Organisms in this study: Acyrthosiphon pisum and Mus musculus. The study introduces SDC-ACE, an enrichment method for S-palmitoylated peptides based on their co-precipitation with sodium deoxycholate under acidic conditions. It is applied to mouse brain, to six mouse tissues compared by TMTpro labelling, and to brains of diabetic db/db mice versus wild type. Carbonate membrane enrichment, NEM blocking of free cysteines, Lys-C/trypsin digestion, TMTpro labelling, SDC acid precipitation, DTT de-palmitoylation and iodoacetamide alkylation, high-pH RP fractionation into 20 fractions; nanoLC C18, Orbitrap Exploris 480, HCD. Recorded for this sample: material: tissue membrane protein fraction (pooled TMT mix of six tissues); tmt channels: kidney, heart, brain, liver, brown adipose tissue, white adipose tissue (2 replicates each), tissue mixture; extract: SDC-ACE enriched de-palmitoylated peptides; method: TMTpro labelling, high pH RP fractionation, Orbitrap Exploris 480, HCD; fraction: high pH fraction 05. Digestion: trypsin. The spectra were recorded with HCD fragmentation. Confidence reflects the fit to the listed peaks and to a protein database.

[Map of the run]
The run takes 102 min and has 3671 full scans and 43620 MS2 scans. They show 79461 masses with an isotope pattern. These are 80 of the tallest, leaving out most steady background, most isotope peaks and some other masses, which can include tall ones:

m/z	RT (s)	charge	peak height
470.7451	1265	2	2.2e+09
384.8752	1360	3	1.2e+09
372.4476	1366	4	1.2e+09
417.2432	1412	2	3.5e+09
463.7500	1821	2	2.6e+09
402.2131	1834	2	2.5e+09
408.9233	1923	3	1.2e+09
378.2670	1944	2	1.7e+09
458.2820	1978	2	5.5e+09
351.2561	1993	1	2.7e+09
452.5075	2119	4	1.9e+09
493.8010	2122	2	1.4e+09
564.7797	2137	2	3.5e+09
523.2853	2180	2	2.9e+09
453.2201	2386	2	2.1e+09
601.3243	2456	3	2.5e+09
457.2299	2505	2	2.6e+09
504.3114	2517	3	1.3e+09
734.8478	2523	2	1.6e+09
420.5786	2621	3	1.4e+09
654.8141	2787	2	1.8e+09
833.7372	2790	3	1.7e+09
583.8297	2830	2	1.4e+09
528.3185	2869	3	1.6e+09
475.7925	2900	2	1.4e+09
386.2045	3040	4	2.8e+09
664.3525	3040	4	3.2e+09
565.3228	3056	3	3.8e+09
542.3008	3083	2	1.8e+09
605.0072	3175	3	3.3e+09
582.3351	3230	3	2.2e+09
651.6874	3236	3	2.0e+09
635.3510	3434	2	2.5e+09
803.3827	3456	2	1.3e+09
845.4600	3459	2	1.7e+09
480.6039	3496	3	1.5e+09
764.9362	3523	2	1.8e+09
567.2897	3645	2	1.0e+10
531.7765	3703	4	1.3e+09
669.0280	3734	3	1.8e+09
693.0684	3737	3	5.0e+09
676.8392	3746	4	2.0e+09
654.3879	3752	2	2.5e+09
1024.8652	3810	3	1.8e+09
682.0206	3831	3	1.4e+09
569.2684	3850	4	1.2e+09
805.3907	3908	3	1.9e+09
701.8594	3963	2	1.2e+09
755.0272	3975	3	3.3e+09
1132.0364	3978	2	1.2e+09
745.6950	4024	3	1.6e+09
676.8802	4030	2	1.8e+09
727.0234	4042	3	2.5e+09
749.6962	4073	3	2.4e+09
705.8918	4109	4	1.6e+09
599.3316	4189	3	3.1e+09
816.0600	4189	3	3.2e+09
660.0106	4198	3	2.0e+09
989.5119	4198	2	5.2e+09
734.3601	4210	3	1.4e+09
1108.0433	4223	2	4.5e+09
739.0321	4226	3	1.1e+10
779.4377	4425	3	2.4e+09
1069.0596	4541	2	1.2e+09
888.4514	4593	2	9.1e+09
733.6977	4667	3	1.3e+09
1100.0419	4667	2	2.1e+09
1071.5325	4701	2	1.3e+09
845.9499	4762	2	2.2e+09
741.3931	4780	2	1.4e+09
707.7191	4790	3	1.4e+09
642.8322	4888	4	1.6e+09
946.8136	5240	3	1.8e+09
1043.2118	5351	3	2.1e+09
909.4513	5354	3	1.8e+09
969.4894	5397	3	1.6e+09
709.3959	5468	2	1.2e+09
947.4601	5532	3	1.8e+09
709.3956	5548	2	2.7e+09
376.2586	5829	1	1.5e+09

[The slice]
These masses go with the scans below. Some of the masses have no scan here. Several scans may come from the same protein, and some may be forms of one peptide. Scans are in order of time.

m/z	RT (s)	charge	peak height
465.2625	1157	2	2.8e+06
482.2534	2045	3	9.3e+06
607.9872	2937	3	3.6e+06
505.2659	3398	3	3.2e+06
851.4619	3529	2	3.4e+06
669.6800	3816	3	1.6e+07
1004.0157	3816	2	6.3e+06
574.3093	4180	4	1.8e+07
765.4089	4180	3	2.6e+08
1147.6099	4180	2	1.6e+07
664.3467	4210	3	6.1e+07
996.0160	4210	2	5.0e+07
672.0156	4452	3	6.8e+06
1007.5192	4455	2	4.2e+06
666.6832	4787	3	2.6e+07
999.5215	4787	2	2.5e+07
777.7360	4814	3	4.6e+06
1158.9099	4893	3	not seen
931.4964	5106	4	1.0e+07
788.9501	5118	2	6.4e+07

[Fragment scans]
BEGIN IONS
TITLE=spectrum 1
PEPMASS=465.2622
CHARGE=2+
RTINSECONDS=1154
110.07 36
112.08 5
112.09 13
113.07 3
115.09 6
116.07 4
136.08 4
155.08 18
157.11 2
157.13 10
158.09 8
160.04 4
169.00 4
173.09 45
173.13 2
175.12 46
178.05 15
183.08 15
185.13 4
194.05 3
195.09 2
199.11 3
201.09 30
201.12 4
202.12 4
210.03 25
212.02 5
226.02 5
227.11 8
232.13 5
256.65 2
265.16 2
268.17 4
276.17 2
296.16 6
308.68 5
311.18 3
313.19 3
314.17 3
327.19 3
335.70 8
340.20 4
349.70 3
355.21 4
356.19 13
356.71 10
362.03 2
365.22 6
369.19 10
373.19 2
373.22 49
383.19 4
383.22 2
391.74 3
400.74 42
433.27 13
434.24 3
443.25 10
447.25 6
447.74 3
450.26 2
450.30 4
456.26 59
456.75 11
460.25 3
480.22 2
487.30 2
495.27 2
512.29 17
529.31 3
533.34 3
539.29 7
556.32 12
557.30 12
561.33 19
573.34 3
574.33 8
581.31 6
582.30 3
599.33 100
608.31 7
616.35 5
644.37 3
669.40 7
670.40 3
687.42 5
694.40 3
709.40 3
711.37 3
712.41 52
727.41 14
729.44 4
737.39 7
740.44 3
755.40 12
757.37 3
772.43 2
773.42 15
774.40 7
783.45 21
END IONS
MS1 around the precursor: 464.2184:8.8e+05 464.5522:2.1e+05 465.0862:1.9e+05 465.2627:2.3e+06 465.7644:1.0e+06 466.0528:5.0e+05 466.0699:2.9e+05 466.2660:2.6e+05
Identified fragments: 175.12: y1+, 276.17: y2+, 373.22: y3+, 265.16: y4++, 616.35: y5+, 308.68: y5++, 729.44: y6+, 365.22: y6++, 400.74: y7++, 201.09: b2+, 314.17: b3+, 557.30: b5+, 755.40: b7+, 157.11: y1-H2O+, 158.09: y1-NH3+, 355.21: y3-H2O+, 356.19: y3-NH3+, 512.29: y4-NH3+, 256.65: y4-NH3++, 599.33: y5-NH3+, 712.41: y6-NH3+, 356.71: y6-NH3++, 783.45: y7-NH3+, 391.74: y7-H2O++, 183.08: b2-H2O+, 296.16: b3-H2O+, 383.19: b4-H2O+, 539.29: b5-H2O+, 737.39: b7-H2O+, 173.09: a2+, 529.31: a5+, 727.41: a7+, 456.26: prec-H2O++, 456.75: prec-NH3++, 157.13: int AL-CO, 173.13: int LS-CO, 185.13: int AL, 199.11: int PT, 201.12: int LS, 112.09: Imm-R-NH3
Leading candidate: EALSRPTR (99%)
Source protein: Alpha-1-syntrophin (Snta1, Q61234)

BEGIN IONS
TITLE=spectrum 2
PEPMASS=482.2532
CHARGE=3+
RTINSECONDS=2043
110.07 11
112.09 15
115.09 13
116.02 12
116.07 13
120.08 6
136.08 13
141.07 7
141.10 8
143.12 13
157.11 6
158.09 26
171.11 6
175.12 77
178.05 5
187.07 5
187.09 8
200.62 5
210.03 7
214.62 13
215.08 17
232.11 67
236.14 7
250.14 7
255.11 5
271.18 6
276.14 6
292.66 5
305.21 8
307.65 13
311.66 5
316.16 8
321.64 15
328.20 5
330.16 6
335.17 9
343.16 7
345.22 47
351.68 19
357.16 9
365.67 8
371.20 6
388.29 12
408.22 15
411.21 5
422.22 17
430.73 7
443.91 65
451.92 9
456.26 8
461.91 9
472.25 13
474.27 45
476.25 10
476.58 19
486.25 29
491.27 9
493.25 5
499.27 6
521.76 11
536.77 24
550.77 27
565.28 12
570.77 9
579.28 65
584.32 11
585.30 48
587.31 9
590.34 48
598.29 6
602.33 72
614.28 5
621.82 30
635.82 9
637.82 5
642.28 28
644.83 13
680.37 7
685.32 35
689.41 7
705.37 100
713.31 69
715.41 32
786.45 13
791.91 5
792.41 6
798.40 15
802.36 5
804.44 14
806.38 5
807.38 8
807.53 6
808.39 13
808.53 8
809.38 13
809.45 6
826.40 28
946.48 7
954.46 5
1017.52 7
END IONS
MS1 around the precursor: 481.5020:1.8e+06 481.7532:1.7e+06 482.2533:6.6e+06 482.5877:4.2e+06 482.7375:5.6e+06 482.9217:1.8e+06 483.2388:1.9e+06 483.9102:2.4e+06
Identified fragments: 175.12: y1+, 345.22: y3+, 474.27: y4+, 602.33: y5+, 715.41: y6+, 786.45: y7+, 946.48: y8+, 1017.52: y9+, 587.31: y10++, 443.91: y11+++, 214.62: b3++, 499.27: b4+, 250.14: b4++, 330.16: b5++, 365.67: b6++, 422.22: b7++, 486.25: b8++, 550.77: b9++, 579.28: b10++, 635.82: b11++, 157.11: y1-H2O+, 158.09: y1-NH3+, 271.18: y2-NH3+, 328.20: y3-NH3+, 456.26: y4-H2O+, 584.32: y5-H2O+, 585.30: y5-NH3+, 292.66: y5-H2O++, 255.11: b2-NH3+, 411.21: b3-NH3+, 642.28: b5-NH3+, 321.64: b5-NH3++, 713.31: b6-NH3+, 357.16: b6-NH3++, 826.40: b7-NH3+, 954.46: b8-NH3+, 570.77: b10-NH3++, 476.25: prec-H2O+++, 476.58: prec-NH3+++, 143.12: int GL-CO, 171.11: int GL, 187.07: int EG, 112.09: Imm-R-NH3
Leading candidate: DRRAC[Carbamidomethyl]ALQEGLR (99%)
Source protein: Formimidoyltransferase-cyclodeaminase (Ftcd, Q91XD4)

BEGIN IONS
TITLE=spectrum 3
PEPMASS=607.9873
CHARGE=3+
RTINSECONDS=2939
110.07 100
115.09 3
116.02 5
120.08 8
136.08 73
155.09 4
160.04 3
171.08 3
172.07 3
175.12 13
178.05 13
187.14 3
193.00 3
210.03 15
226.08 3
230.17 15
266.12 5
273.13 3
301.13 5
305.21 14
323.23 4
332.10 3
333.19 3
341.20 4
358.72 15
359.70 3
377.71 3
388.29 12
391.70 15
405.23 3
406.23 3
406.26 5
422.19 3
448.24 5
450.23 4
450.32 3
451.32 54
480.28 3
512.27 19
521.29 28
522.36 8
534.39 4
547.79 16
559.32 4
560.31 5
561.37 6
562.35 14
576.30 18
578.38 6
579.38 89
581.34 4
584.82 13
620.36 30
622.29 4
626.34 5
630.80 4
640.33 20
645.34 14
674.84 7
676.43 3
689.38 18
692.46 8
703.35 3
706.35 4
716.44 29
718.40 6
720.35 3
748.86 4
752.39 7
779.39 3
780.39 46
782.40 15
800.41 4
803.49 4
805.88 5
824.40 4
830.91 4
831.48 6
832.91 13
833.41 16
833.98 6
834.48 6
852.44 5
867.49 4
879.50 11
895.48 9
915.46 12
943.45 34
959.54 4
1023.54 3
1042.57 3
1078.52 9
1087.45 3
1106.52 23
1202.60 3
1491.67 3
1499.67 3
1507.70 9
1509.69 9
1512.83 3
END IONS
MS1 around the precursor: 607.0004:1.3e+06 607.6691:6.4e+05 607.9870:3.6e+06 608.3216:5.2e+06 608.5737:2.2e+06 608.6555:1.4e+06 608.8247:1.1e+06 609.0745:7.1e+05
Identified fragments: 451.32: y1+, 579.38: y2+, 716.44: y3+, 358.72: y3++, 879.50: y4+, 1042.57: y5+, 1202.60: y6+, 406.26: b1+, 521.29: b2+, 620.36: b3+, 780.39: b4+, 943.45: b5+, 1106.52: b6+, 622.29: b7++, 561.37: y2-H2O+, 562.35: y2-NH3+, 752.39: a4+, 915.46: a5+, 1078.52: a6+, 266.12: int HQ, 273.13: int YH-CO, 301.13: int YH, 110.07: Imm-H, 136.08: Imm-Y, 305.21: whole tag
Leading candidate: [TMTpro]-TDVC[Carbamidomethyl]YYHQK[TMTpro] (99%)
Source protein: Beta-galactoside alpha-2,6-sialyltransferase 1 (St6gal1, Q64685)

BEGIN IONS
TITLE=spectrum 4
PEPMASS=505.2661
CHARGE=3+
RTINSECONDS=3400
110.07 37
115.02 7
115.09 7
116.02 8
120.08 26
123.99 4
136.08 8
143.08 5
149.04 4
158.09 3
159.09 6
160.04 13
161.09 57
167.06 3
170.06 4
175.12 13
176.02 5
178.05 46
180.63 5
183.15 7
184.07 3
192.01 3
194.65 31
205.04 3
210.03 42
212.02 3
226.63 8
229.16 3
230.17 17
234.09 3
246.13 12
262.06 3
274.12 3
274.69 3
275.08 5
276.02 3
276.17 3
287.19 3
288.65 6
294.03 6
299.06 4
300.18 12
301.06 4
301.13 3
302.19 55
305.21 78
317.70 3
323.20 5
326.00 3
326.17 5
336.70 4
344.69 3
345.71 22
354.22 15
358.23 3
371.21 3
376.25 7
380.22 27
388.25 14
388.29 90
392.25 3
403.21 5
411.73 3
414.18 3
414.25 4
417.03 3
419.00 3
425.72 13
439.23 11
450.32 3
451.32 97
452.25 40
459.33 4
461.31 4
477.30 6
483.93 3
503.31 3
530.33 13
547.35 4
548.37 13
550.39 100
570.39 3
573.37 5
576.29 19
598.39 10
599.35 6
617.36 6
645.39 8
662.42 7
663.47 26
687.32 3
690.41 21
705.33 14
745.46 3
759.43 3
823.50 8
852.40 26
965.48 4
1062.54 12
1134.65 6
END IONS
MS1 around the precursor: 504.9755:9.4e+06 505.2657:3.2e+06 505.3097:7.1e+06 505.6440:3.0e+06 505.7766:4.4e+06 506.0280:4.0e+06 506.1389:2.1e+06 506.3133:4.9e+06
Identified fragments: 175.12: y1+, 276.17: y2+, 439.23: y3+, 576.29: y4+, 288.65: y4++, 705.33: y5+, 852.40: y6+, 965.48: y7+, 1062.54: y8+, 452.25: b1+, 158.09: y1-NH3+, 687.32: y5-H2O+, 598.39: b3-CH4SO+, 745.46: b4-CH4SO+, 483.93: prec-CH4SO+++, 110.07: Imm-H, 120.08: Imm-F, 136.08: Imm-Y, 305.21: whole tag
Leading candidate: [TMTpro]-M[Oxidation]PLFEHYTR (99%)
Source protein: Cytosol aminopeptidase (Lap3, Q9CPY7)

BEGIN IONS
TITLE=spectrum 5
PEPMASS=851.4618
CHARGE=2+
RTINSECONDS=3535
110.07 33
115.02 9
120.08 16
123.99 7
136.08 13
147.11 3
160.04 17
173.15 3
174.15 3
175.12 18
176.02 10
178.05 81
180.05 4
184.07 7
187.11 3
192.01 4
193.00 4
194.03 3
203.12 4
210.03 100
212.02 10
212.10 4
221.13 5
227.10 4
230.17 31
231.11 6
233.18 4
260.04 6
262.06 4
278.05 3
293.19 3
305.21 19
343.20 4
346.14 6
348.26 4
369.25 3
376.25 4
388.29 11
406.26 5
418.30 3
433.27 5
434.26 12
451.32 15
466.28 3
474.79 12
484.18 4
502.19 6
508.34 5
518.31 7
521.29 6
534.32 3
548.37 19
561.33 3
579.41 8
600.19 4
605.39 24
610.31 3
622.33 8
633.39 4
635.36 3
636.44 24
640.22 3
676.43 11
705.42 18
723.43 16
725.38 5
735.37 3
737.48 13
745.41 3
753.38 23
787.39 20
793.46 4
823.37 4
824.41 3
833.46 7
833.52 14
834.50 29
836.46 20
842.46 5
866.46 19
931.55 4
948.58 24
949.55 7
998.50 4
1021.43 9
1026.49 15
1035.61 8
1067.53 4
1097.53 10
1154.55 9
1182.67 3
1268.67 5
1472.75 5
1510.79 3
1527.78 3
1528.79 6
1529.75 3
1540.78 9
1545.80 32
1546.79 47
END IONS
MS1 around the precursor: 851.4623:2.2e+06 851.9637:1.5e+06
Identified fragments: 451.32: y1+, 548.37: y2+, 605.39: y3+, 676.43: y4+, 836.46: y5+, 949.55: y6+, 1268.67: y9+, 434.26: b1+, 521.29: b2+, 753.38: b4+, 866.46: b5+, 1026.49: b6+, 1097.53: b7+, 1154.55: b8+, 735.37: b4-H2O+, 406.26: a1+, 725.38: a4+, 998.50: a6+, 842.46: prec-H2O++, 305.21: whole tag
Leading candidate: [TMTpro]-ESTMIC[Carbamidomethyl]AGPK[TMTpro] (99%)
Source protein: Leucine-rich repeat transmembrane neuronal protein 4 (Lrrtm4, Q80XG9)

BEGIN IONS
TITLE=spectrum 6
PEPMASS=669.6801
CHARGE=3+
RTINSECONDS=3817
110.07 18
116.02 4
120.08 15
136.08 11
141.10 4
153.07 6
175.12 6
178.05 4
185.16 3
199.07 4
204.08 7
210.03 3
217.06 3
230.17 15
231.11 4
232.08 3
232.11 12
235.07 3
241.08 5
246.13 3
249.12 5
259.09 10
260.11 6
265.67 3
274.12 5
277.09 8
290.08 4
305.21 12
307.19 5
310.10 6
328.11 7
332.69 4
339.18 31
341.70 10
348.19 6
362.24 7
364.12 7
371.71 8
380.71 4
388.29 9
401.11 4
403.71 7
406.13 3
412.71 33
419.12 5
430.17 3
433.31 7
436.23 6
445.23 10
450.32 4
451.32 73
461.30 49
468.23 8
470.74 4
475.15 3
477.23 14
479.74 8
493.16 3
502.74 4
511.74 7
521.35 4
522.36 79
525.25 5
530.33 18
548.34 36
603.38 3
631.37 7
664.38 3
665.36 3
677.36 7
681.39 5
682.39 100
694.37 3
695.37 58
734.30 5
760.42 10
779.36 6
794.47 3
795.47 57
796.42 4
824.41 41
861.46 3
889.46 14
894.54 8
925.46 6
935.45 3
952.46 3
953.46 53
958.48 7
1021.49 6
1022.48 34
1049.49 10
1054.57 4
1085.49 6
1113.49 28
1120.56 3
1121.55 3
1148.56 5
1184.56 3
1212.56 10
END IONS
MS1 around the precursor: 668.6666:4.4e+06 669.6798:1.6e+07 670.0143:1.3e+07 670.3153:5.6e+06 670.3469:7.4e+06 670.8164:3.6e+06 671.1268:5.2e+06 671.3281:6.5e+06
Identified fragments: 451.32: y1+, 522.36: y2+, 682.39: y3+, 341.70: y3++, 795.47: y4+, 894.54: y5+, 1054.57: y6+, 362.24: b1+, 461.30: b2+, 548.34: b3+, 695.37: b4+, 824.41: b5+, 953.46: b6+, 1113.49: b7+, 1212.56: b8+, 664.38: y3-H2O+, 665.36: y3-NH3+, 530.33: b3-H2O+, 631.37: b4-CH4SO+, 677.36: b4-H2O+, 760.42: b5-CH4SO+, 889.46: b6-CH4SO+, 935.45: b6-H2O+, 1049.49: b7-CH4SO+, 1148.56: b8-CH4SO+, 433.31: a2+, 796.42: a5+, 925.46: a6+, 1085.49: a7+, 1184.56: a8+, 204.08: int C[Carbamidomethyl]A-CO, 217.06: int SM[Oxidation]-H2O, 232.08: int C[Carbamidomethyl]A, 232.11: int C[Carbamidomethyl]V-CO, 235.07: int SM[Oxidation], 241.08: int EE-H2O, 246.13: int LC[Carbamidomethyl]-CO, 259.09: int EE, 260.11: int C[Carbamidomethyl]V, 274.12: int LC[Carbamidomethyl], 277.09: int M[Oxidation]E, 290.08: int EC[Carbamidomethyl], 364.12: int SM[Oxidation]E, 401.11: int EEC[Carbamidomethyl]-H2O, 406.13: int M[Oxidation]EE, 419.12: int EEC[Carbamidomethyl], 493.16: int SM[Oxidation]EE, 305.21: whole tag
Leading candidate: [TMTpro]-GVSM[Oxidation]EEC[Carbamidomethyl]VLC[Carbamidomethyl]AK[TMTpro] (99%)
Source protein: Formimidoyltransferase-cyclodeaminase (Ftcd, Q91XD4)

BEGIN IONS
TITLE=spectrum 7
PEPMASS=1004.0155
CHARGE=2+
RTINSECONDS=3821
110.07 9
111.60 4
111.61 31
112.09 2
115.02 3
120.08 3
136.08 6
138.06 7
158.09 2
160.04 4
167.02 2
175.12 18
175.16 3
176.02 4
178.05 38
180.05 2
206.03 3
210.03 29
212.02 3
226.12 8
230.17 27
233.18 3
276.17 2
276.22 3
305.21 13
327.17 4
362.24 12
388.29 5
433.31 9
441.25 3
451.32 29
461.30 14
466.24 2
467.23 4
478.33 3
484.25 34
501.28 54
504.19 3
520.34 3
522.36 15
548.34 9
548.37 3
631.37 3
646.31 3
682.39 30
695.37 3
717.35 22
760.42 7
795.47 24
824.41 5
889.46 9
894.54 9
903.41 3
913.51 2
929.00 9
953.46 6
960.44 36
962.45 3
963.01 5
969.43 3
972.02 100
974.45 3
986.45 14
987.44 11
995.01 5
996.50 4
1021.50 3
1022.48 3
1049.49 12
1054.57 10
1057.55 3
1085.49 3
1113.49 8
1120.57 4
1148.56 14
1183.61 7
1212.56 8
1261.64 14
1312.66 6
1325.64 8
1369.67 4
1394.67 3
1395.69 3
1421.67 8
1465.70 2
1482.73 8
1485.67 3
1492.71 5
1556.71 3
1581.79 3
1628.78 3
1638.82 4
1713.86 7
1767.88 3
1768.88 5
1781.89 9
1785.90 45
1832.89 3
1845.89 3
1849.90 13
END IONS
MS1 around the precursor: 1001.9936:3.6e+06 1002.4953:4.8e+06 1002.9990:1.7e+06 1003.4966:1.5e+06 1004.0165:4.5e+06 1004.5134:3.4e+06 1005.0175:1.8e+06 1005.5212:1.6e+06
The same neutral mass as scan 6, at another charge and at about the same time. The peaks in common include that scan's b7+, b8+, y1+, y2+, y3+, y4+, y5+ and y6+.
Identified fragments: 451.32: y1+, 522.36: y2+, 682.39: y3+, 795.47: y4+, 894.54: y5+, 1054.57: y6+, 1183.61: y7+, 1312.66: y8+, 362.24: b1+, 461.30: b2+, 548.34: b3+, 695.37: b4+, 824.41: b5+, 953.46: b6+, 1113.49: b7+, 1212.56: b8+, 1325.64: b9+, 1485.67: b10+, 1556.71: b11+, 1395.69: y9-CH4SO+, 1482.73: y10-CH4SO+, 1581.79: y11-CH4SO+, 1628.78: y11-NH3+, 631.37: b4-CH4SO+, 760.42: b5-CH4SO+, 889.46: b6-CH4SO+, 1049.49: b7-CH4SO+, 1148.56: b8-CH4SO+, 1261.64: b9-CH4SO+, 1421.67: b10-CH4SO+, 1492.71: b11-CH4SO+, 433.31: a2+, 520.34: a3+, 1085.49: a7+, 972.02: prec-CH4SO++, 995.01: prec-H2O++, 305.21: whole tag
Leading candidate: [TMTpro]-GVSM[Oxidation]EEC[Carbamidomethyl]VLC[Carbamidomethyl]AK[TMTpro] (99%)
Source protein: Formimidoyltransferase-cyclodeaminase (Ftcd, Q91XD4)

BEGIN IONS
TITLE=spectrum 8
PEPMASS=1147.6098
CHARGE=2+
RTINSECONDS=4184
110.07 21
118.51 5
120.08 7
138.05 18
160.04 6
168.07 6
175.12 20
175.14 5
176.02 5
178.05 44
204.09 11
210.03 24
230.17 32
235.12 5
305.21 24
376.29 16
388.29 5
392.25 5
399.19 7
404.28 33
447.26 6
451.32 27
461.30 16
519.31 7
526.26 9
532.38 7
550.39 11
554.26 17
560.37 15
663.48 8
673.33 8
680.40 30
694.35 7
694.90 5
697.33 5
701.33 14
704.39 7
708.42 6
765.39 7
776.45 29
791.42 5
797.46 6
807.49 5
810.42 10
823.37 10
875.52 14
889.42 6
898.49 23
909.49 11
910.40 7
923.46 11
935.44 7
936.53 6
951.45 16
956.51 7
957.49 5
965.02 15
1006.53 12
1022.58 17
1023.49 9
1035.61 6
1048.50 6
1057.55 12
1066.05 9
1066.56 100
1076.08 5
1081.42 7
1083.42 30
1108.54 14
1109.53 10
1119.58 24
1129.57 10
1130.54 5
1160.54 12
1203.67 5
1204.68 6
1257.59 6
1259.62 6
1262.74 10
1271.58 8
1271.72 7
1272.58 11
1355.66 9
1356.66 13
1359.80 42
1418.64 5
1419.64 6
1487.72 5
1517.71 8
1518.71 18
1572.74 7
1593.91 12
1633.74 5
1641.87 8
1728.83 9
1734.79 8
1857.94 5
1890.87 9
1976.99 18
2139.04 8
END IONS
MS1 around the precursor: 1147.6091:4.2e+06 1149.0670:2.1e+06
Identified fragments: 451.32: y1+, 708.42: y3+, 807.49: y4+, 936.53: y5+, 1035.61: y6+, 1271.72: y8+, 823.37: b4+, 910.40: b5+, 1023.49: b6+, 1160.54: b7+, 1259.62: b8+, 1487.72: b10+, 110.07: Imm-H, 305.21: whole tag
Leading candidate: [TMTpro]-GC[Carbamidomethyl]WDSIHVVEVQEK[TMTpro] (90%)
Source protein: F-actin-capping protein subunit beta (Capzb, P47757)

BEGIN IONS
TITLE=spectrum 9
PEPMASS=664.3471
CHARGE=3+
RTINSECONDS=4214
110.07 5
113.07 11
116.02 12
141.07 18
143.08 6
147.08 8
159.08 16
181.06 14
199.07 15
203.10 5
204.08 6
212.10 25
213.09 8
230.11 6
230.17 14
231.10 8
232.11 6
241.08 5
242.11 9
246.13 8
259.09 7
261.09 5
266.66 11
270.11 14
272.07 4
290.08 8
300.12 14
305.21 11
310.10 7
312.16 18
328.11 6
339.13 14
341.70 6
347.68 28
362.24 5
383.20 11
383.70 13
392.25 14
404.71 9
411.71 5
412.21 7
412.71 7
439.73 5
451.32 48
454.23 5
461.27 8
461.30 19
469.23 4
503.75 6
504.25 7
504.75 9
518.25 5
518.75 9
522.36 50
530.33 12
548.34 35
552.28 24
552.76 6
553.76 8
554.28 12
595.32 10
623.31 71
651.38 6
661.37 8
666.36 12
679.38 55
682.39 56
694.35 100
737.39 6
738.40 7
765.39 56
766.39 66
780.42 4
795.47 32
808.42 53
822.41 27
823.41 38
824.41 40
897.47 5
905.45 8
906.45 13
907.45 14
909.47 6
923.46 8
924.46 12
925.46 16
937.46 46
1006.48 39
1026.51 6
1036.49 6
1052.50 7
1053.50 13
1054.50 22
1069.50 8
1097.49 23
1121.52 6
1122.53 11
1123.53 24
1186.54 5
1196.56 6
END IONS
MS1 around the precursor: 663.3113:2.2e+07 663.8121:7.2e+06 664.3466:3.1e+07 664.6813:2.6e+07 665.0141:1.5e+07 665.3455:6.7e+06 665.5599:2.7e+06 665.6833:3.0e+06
Against scan 7, the neutral mass is about 16.00 Da lighter. The peaks in common include scan 7's b1+, b2+, b3+, y1+, y2+, y3+ and y4+. Shifted by that mass: that scan's b4+ to 679.38, b5+ to 808.42, b6+ to 937.46, b7+ to 1097.49, b8+ to 1196.56.
Identified fragments: 451.32: y1+, 522.36: y2+, 682.39: y3+, 341.70: y3++, 795.47: y4+, 362.24: b1+, 461.30: b2+, 548.34: b3+, 679.38: b4+, 808.42: b5+, 937.46: b6+, 1097.49: b7+, 1196.56: b8+, 530.33: b3-H2O+, 661.37: b4-H2O+, 651.38: a4+, 780.42: a5+, 909.47: a6+, 1069.50: a7+, 305.21: whole tag
Leading candidate: [TMTpro]-GVSMEEC[Carbamidomethyl]VLC[Carbamidomethyl]AK[TMTpro] (99%)
Source protein: Formimidoyltransferase-cyclodeaminase (Ftcd, Q91XD4)

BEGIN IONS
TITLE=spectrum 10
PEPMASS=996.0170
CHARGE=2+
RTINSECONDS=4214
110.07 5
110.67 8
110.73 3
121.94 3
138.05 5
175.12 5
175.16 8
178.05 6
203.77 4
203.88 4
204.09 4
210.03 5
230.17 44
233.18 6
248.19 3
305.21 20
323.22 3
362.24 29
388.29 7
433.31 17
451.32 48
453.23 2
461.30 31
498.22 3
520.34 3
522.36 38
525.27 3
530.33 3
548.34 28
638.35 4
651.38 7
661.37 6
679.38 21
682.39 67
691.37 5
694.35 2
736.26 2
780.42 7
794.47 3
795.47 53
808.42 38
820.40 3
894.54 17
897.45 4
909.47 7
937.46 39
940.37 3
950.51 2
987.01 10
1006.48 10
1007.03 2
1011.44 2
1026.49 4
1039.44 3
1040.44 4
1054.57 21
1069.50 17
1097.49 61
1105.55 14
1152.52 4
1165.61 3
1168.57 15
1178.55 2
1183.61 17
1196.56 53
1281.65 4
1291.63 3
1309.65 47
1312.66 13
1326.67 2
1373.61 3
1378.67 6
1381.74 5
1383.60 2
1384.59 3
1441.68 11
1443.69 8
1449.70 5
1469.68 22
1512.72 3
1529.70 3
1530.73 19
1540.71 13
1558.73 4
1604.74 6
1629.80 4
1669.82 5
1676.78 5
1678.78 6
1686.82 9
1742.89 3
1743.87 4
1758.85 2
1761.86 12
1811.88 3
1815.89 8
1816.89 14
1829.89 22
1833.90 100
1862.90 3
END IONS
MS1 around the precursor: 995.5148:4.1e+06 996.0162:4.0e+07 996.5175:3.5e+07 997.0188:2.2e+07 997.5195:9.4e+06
The same neutral mass as scan 9, at another charge and at about the same time. Shared peaks include that scan's b5+, b6+, b7+, b8+, y1+, y2+, y3+ and y4+.
Identified fragments: 451.32: y1+, 522.36: y2+, 682.39: y3+, 795.47: y4+, 894.54: y5+, 1054.57: y6+, 1183.61: y7+, 1312.66: y8+, 1443.69: y9+, 1530.73: y10+, 1629.80: y11+, 362.24: b1+, 461.30: b2+, 548.34: b3+, 679.38: b4+, 808.42: b5+, 937.46: b6+, 1097.49: b7+, 1196.56: b8+, 1309.65: b9+, 1469.68: b10+, 1540.71: b11+, 1165.61: y7-H2O+, 1512.72: y10-H2O+, 530.33: b3-H2O+, 661.37: b4-H2O+, 1178.55: b8-H2O+, 1291.63: b9-H2O+, 433.31: a2+, 520.34: a3+, 651.38: a4+, 780.42: a5+, 909.47: a6+, 1069.50: a7+, 1168.57: a8+, 1281.65: a9+, 1441.68: a10+, 987.01: prec-H2O++, 305.21: whole tag
Leading candidate: [TMTpro]-GVSMEEC[Carbamidomethyl]VLC[Carbamidomethyl]AK[TMTpro] (99%)
Source protein: Formimidoyltransferase-cyclodeaminase (Ftcd, Q91XD4)

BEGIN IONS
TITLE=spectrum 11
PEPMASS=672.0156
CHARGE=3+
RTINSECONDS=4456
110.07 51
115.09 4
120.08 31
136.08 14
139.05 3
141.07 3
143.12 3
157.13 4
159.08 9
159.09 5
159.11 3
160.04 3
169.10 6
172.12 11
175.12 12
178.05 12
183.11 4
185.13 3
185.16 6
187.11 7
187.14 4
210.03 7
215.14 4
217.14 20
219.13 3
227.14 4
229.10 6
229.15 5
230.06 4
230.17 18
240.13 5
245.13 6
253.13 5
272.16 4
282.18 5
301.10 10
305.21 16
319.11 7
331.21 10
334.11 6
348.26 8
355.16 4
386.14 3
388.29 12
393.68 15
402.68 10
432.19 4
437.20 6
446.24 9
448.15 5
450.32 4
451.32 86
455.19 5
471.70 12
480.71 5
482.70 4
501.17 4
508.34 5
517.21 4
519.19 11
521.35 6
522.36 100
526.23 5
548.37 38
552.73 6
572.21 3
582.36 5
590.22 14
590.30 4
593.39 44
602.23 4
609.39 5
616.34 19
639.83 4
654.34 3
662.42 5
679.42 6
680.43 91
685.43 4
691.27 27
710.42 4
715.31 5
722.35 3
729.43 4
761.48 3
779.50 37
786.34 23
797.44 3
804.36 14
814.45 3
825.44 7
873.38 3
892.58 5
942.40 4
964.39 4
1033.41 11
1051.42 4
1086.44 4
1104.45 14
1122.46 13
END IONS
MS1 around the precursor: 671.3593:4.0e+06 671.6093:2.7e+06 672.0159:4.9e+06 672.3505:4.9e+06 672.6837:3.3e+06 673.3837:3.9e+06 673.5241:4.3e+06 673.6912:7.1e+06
Identified fragments: 451.32: y1+, 522.36: y2+, 593.39: y3+, 680.43: y4+, 779.50: y5+, 892.58: y6+, 334.11: b3+, 448.15: b5+, 519.19: b6+, 590.22: b7+, 691.27: b8+, 804.36: b9+, 964.39: b10+, 1051.42: b11+, 1122.46: b12+, 662.42: y4-H2O+, 761.48: y5-H2O+, 455.19: b6-CH4SO+, 501.17: b6-H2O+, 526.23: b7-CH4SO+, 572.21: b7-H2O+, 786.34: b9-H2O+, 1033.41: b11-H2O+, 1104.45: b12-H2O+, 159.08: a2+, 157.13: int AI-CO, 159.11: int VS-CO, 169.10: int VS-H2O, 185.13: int AI, 187.11: int VS, 187.14: int TI-CO, 215.14: int TI, 272.16: int SAI, 301.10: int C[Carbamidomethyl]SA-H2O, 319.11: int C[Carbamidomethyl]SA, 432.19: int IC[Carbamidomethyl]SA, 305.21: whole tag
Leading candidate: ADM[Oxidation]GGAATIC[Carbamidomethyl]SAIVSAAK[TMTpro] (99%)
Source protein: Cytosol aminopeptidase (Lap3, Q9CPY7)

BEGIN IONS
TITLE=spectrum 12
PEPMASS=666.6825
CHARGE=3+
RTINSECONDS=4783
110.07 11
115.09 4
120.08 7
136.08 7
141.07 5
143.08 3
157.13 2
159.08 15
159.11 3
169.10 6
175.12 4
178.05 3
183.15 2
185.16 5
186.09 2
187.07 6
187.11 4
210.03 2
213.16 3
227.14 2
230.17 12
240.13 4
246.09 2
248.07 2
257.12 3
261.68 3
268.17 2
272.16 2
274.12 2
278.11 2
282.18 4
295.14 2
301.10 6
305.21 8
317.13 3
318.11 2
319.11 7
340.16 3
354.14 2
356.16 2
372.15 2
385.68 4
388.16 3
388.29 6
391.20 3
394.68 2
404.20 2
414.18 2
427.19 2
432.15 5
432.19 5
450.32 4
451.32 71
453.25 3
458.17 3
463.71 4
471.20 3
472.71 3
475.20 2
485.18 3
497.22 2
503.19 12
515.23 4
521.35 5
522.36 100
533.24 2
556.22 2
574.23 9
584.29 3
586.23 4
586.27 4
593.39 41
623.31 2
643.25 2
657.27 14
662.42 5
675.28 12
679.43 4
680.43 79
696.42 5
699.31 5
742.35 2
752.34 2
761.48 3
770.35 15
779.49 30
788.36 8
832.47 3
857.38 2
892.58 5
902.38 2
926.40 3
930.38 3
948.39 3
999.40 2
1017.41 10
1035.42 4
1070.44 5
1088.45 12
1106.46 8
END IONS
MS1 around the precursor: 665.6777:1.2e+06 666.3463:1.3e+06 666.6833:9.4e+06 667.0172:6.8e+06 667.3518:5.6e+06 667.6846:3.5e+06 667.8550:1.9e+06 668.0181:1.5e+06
Relative to scan 11, this peptide measures about 16.00 Da lighter. The peaks in common include scan 11's y1+, y2+, y3+, y4+, y5+ and y6+. Shifted by that mass: that scan's b3+ to 318.11, b5+ to 432.15, b6+ to 503.19, b7+ to 574.23, b8+ to 675.28.
Identified fragments: 451.32: y1+, 522.36: y2+, 261.68: y2++, 593.39: y3+, 680.43: y4+, 779.49: y5+, 892.58: y6+, 187.07: b2+, 318.11: b3+, 432.15: b5+, 503.19: b6+, 574.23: b7+, 675.28: b8+, 788.36: b9+, 948.39: b10+, 1035.42: b11+, 1106.46: b12+, 662.42: y4-H2O+, 761.48: y5-H2O+, 485.18: b6-H2O+, 556.22: b7-H2O+, 657.27: b8-H2O+, 770.35: b9-H2O+, 930.38: b10-H2O+, 1017.41: b11-H2O+, 1088.45: b12-H2O+, 159.08: a2+, 475.20: a6+, 115.09: int AA-CO, 143.08: int AA, 159.11: int VS-CO, 169.10: int VS-H2O, 185.16: int IV-CO, 186.09: int GGA, 187.11: int VS, 213.16: int IV, 246.09: int MGG, 248.07: int C[Carbamidomethyl]S, 257.12: int GGAA, 272.16: int SAI, 274.12: int IC[Carbamidomethyl], 301.10: int C[Carbamidomethyl]SA-H2O, 317.13: int MGGA, 319.11: int C[Carbamidomethyl]SA, 432.19: int IC[Carbamidomethyl]SA, 305.21: whole tag
Leading candidate: ADMGGAATIC[Carbamidomethyl]SAIVSAAK[TMTpro] (99%)
Source protein: Cytosol aminopeptidase (Lap3, Q9CPY7)

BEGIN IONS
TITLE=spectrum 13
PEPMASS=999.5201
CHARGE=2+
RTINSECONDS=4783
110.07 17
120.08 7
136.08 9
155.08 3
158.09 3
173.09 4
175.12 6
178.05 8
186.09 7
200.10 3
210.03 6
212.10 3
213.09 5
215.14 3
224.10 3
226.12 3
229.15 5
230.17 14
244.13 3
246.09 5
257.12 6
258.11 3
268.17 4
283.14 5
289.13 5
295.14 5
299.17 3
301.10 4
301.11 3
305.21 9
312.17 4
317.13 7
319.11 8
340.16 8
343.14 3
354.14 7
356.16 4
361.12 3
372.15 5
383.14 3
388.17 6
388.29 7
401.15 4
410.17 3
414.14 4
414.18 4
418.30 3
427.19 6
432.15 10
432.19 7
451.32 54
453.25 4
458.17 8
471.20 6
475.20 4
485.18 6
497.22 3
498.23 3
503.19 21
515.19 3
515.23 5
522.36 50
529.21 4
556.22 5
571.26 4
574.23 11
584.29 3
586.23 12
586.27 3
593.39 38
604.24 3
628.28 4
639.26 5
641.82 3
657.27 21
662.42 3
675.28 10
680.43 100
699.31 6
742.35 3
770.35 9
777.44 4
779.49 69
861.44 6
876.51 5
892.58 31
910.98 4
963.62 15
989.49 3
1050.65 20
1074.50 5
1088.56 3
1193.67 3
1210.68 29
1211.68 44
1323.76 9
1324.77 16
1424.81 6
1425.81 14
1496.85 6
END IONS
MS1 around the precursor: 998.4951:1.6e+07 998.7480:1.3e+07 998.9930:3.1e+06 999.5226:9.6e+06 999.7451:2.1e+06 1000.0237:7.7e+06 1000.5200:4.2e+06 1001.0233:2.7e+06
The same neutral mass as scan 12, at another charge and at about the same time. Shared peaks include that scan's b7+, b8+, y1+, y2+, y3+, y4+, y5+ and y6+.
Identified fragments: 451.32: y1+, 522.36: y2+, 593.39: y3+, 680.43: y4+, 779.49: y5+, 892.58: y6+, 963.62: y7+, 1050.65: y8+, 1210.68: y9+, 1323.76: y10+, 1424.81: y11+, 432.15: b5+, 503.19: b6+, 574.23: b7+, 675.28: b8+, 662.42: y4-H2O+, 414.14: b5-H2O+, 485.18: b6-H2O+, 556.22: b7-H2O+, 657.27: b8-H2O+, 770.35: b9-H2O+, 475.20: a6+, 155.08: int AT-H2O, 173.09: int AT, 186.09: int GGA, 200.10: int GAA, 215.14: int TI, 226.12: int AAT-H2O, 244.13: int AAT, 246.09: int MGG, 257.12: int GGAA, 301.10: int C[Carbamidomethyl]SA-H2O, 317.13: int MGGA, 319.11: int C[Carbamidomethyl]SA, 361.12: int DMGG, 432.19: int IC[Carbamidomethyl]SA, 305.21: whole tag
Leading candidate: ADMGGAATIC[Carbamidomethyl]SAIVSAAK[TMTpro] (99%)
Source protein: Cytosol aminopeptidase (Lap3, Q9CPY7)

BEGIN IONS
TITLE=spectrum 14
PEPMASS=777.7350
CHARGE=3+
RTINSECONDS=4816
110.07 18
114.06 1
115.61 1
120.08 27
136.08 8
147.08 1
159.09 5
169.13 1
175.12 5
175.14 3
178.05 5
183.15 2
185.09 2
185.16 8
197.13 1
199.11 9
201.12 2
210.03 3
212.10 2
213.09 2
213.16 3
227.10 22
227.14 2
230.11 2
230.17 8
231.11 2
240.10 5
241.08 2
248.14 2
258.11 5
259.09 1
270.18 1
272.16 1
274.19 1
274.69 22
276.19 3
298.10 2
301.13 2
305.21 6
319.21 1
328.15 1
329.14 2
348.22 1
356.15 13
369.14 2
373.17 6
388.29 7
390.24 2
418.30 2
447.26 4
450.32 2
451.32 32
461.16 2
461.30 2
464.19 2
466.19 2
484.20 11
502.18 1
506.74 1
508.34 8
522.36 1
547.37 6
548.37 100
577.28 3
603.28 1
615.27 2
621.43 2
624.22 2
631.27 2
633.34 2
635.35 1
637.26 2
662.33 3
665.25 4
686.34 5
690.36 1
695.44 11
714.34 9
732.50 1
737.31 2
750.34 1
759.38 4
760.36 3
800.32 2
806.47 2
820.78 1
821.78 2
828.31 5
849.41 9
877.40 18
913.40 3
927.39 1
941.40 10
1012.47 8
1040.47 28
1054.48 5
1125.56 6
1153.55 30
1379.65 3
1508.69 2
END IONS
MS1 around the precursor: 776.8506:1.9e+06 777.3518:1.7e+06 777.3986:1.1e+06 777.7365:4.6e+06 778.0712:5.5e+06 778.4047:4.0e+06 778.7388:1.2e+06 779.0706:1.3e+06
Identified fragments: 451.32: y1+, 548.37: y2+, 274.69: y2++, 695.44: y3+, 348.22: y3++, 213.16: b2+, 270.18: b3+, 577.28: b5+, 714.34: b6+, 877.40: b7+, 1040.47: b8+, 1153.55: b9+, 1379.65: b11+, 1508.69: b12+, 806.47: y4-NH3+, 185.16: a2+, 686.34: a6+, 849.41: a7+, 1012.47: a8+, 1125.56: a9+, 199.11: int PE-CO, 227.10: int PE, 230.11: int EQ-CO, 240.10: int EQ-H2O, 241.08: int EE-H2O, 258.11: int EQ, 259.09: int EE, 298.10: int C[Carbamidomethyl]H, 301.13: int HY, 356.15: int PEE, 461.16: int C[Carbamidomethyl]HY, 464.19: int HYY, 484.20: int PEEQ, 502.18: int GFC[Carbamidomethyl]H, 624.22: int C[Carbamidomethyl]HYY, 631.27: int PEEQF, 110.07: Imm-H, 120.08: Imm-F, 136.08: Imm-Y, 305.21: whole tag
Leading candidate: VLGFC[Carbamidomethyl]HYYLPEEQFPK[TMTpro] (99%)
Source protein: Sodium/potassium-transporting ATPase subunit alpha-3 (Atp1a3, Q6PIC6)

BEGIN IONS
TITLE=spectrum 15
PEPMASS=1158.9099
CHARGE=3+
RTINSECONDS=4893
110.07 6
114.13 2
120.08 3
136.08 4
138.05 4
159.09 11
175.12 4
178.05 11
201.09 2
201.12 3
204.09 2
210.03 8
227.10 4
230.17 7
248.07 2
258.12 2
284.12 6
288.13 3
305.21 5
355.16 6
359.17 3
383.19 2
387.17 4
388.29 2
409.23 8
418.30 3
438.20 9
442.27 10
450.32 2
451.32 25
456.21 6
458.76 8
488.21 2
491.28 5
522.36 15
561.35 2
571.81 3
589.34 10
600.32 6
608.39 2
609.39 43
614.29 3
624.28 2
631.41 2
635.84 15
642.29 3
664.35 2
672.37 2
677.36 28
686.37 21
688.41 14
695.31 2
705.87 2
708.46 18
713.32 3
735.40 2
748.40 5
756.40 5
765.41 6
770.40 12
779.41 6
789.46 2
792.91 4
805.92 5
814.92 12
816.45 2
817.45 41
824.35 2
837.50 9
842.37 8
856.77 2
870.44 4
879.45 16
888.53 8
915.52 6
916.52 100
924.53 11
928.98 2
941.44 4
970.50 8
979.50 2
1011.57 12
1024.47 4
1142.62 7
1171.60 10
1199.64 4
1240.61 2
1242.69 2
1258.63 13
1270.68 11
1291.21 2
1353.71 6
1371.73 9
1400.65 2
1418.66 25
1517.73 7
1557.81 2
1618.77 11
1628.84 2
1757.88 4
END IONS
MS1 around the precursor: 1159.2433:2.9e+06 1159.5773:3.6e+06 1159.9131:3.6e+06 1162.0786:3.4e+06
Identified fragments: 451.32: y1+, 522.36: y2+, 609.39: y3+, 708.46: y4+, 837.50: y5+, 924.53: y6+, 1011.57: y7+, 1171.60: y8+, 1258.63: y9+, 1418.66: y10+, 1517.73: y11+, 1618.77: y12+, 442.27: b1+, 589.34: b2+, 688.41: b3+, 817.45: b4+, 409.23: b4++, 916.52: b5+, 458.76: b5++, 1142.62: b7+, 571.81: b7++, 1199.64: b8+, 600.32: b8++, 1270.68: b9+, 635.84: b9++, 1371.73: b10+, 686.37: b10++, 1557.81: b11+, 779.41: b11++, 1628.84: b12+, 814.92: b12++, 1757.88: b13+, 879.45: b13++, 928.98: b14++, 979.50: b15++, 1240.61: y9-H2O+, 1400.65: y10-H2O+, 1353.71: b10-H2O+, 677.36: b10-H2O++, 770.40: b11-H2O++, 805.92: b12-H2O++, 870.44: b13-H2O++, 970.50: b15-H2O++, 561.35: a2+, 789.46: a4+, 888.53: a5+, 1242.69: a9+, 201.09: int AE, 201.12: int VT, 227.10: int PE, 248.07: int C[Carbamidomethyl]S, 258.12: int WA, 284.12: int PEG, 288.13: int TW, 355.16: int PEGA, 359.17: int ATW, 383.19: int VPEG, 387.17: int WAE, 456.21: int PEGAT, 488.21: int TWAE, 642.29: int PEGATW, 110.07: Imm-H, 120.08: Imm-F, 159.09: Imm-W, 305.21: whole tag
Leading candidate: [TMTpro]-HFVEVPEGATWAEVTVC[Carbamidomethyl]SC[Carbamidomethyl]SSEVSAK[TMTpro] (99%)
Source protein: Tripeptidyl-peptidase 2 (Tpp2, Q64514)

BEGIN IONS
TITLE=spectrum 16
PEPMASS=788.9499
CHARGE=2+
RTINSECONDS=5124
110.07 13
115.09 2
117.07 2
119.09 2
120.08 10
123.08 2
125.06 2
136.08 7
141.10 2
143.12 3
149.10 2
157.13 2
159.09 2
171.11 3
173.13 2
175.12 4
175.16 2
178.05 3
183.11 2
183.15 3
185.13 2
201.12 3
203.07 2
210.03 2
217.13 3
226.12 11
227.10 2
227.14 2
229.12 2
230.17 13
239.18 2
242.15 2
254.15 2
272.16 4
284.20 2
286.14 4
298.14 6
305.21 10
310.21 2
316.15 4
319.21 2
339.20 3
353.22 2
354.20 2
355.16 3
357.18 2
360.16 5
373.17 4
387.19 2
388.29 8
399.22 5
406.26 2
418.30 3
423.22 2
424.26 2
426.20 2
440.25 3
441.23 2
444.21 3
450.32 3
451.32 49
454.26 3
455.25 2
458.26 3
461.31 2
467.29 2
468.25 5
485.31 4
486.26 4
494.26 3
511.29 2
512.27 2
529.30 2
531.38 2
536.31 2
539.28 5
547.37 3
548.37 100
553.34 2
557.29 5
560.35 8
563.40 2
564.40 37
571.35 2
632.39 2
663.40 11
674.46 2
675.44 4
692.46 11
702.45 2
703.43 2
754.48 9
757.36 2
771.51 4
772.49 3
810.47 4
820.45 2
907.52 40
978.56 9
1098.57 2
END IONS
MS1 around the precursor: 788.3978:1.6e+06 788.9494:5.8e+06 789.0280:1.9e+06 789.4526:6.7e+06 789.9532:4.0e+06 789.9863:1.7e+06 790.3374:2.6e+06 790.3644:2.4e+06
Identified fragments: 451.32: y1+, 548.37: y2+, 663.40: y3+, 810.47: y4+, 907.52: y5+, 978.56: y6+, 171.11: b2+, 284.20: b3+, 399.22: b4+, 486.26: b5+, 468.25: b5-H2O+, 143.12: a2+, 458.26: a5+, 157.13: int LA-CO, 173.13: int SL-CO, 183.11: int SL-H2O, 185.13: int LA, 201.12: int SL, 203.07: int DS, 229.12: int LD, 254.15: int SLA-H2O, 272.16: int SLA, 286.14: int GLD, 298.14: int LDS-H2O, 316.15: int LDS, 360.16: int PFD, 373.17: int GLDS, 387.19: int DSLA, 120.08: Imm-F, 305.21: whole tag
Leading candidate: LGLDSLAPFDPK[TMTpro] (99%)
Source protein: Formimidoyltransferase-cyclodeaminase (Ftcd, Q91XD4)

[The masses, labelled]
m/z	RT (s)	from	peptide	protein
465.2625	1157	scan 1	EALSRPTR	Snta1
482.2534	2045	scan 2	DRRAC[Carbamidomethyl]ALQEGLR	Ftcd
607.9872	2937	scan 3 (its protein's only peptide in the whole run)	[TMTpro]-TDVC[Carbamidomethyl]YYHQK[TMTpro]	St6gal1 (rests on one peptide)
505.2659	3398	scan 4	[TMTpro]-M[Oxidation]PLFEHYTR	Lap3
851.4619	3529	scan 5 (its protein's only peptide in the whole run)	[TMTpro]-ESTMIC[Carbamidomethyl]AGPK[TMTpro]	Lrrtm4 (rests on one peptide)
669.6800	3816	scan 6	[TMTpro]-GVSM[Oxidation]EEC[Carbamidomethyl]VLC[Carbamidomethyl]AK[TMTpro]	Ftcd
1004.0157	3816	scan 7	[TMTpro]-GVSM[Oxidation]EEC[Carbamidomethyl]VLC[Carbamidomethyl]AK[TMTpro]	Ftcd
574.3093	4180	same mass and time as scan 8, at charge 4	[TMTpro]-GC[Carbamidomethyl]WDSIHVVEVQEK[TMTpro]	Capzb
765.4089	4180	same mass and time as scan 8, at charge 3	[TMTpro]-GC[Carbamidomethyl]WDSIHVVEVQEK[TMTpro]	Capzb
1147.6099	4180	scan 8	[TMTpro]-GC[Carbamidomethyl]WDSIHVVEVQEK[TMTpro]	Capzb
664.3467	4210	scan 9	[TMTpro]-GVSMEEC[Carbamidomethyl]VLC[Carbamidomethyl]AK[TMTpro]	Ftcd
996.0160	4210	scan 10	[TMTpro]-GVSMEEC[Carbamidomethyl]VLC[Carbamidomethyl]AK[TMTpro]	Ftcd
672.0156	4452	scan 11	ADM[Oxidation]GGAATIC[Carbamidomethyl]SAIVSAAK[TMTpro]	Lap3
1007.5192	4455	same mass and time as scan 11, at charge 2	ADM[Oxidation]GGAATIC[Carbamidomethyl]SAIVSAAK[TMTpro]	Lap3
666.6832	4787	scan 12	ADMGGAATIC[Carbamidomethyl]SAIVSAAK[TMTpro]	Lap3
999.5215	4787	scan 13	ADMGGAATIC[Carbamidomethyl]SAIVSAAK[TMTpro]	Lap3
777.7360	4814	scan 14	VLGFC[Carbamidomethyl]HYYLPEEQFPK[TMTpro]	Atp1a3
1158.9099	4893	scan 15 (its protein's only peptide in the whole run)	[TMTpro]-HFVEVPEGATWAEVTVC[Carbamidomethyl]SC[Carbamidomethyl]SSEVSAK[TMTpro]	Tpp2 (rests on one peptide)
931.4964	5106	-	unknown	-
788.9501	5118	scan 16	LGLDSLAPFDPK[TMTpro]	Ftcd

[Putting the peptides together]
- Scans 2, 6, 7, 9, 10 and 16: 3 peptides of Formimidoyltransferase-cyclodeaminase (Ftcd, Q91XD4). These scans cover residues 98-109, 307-318 and 434-445 of its 541 residues.
- Scans 4, 11, 12 and 13: 2 peptides of Cytosol aminopeptidase (Lap3, Q9CPY7). These scans cover residues 304-321 and 432-440 of its 519 residues.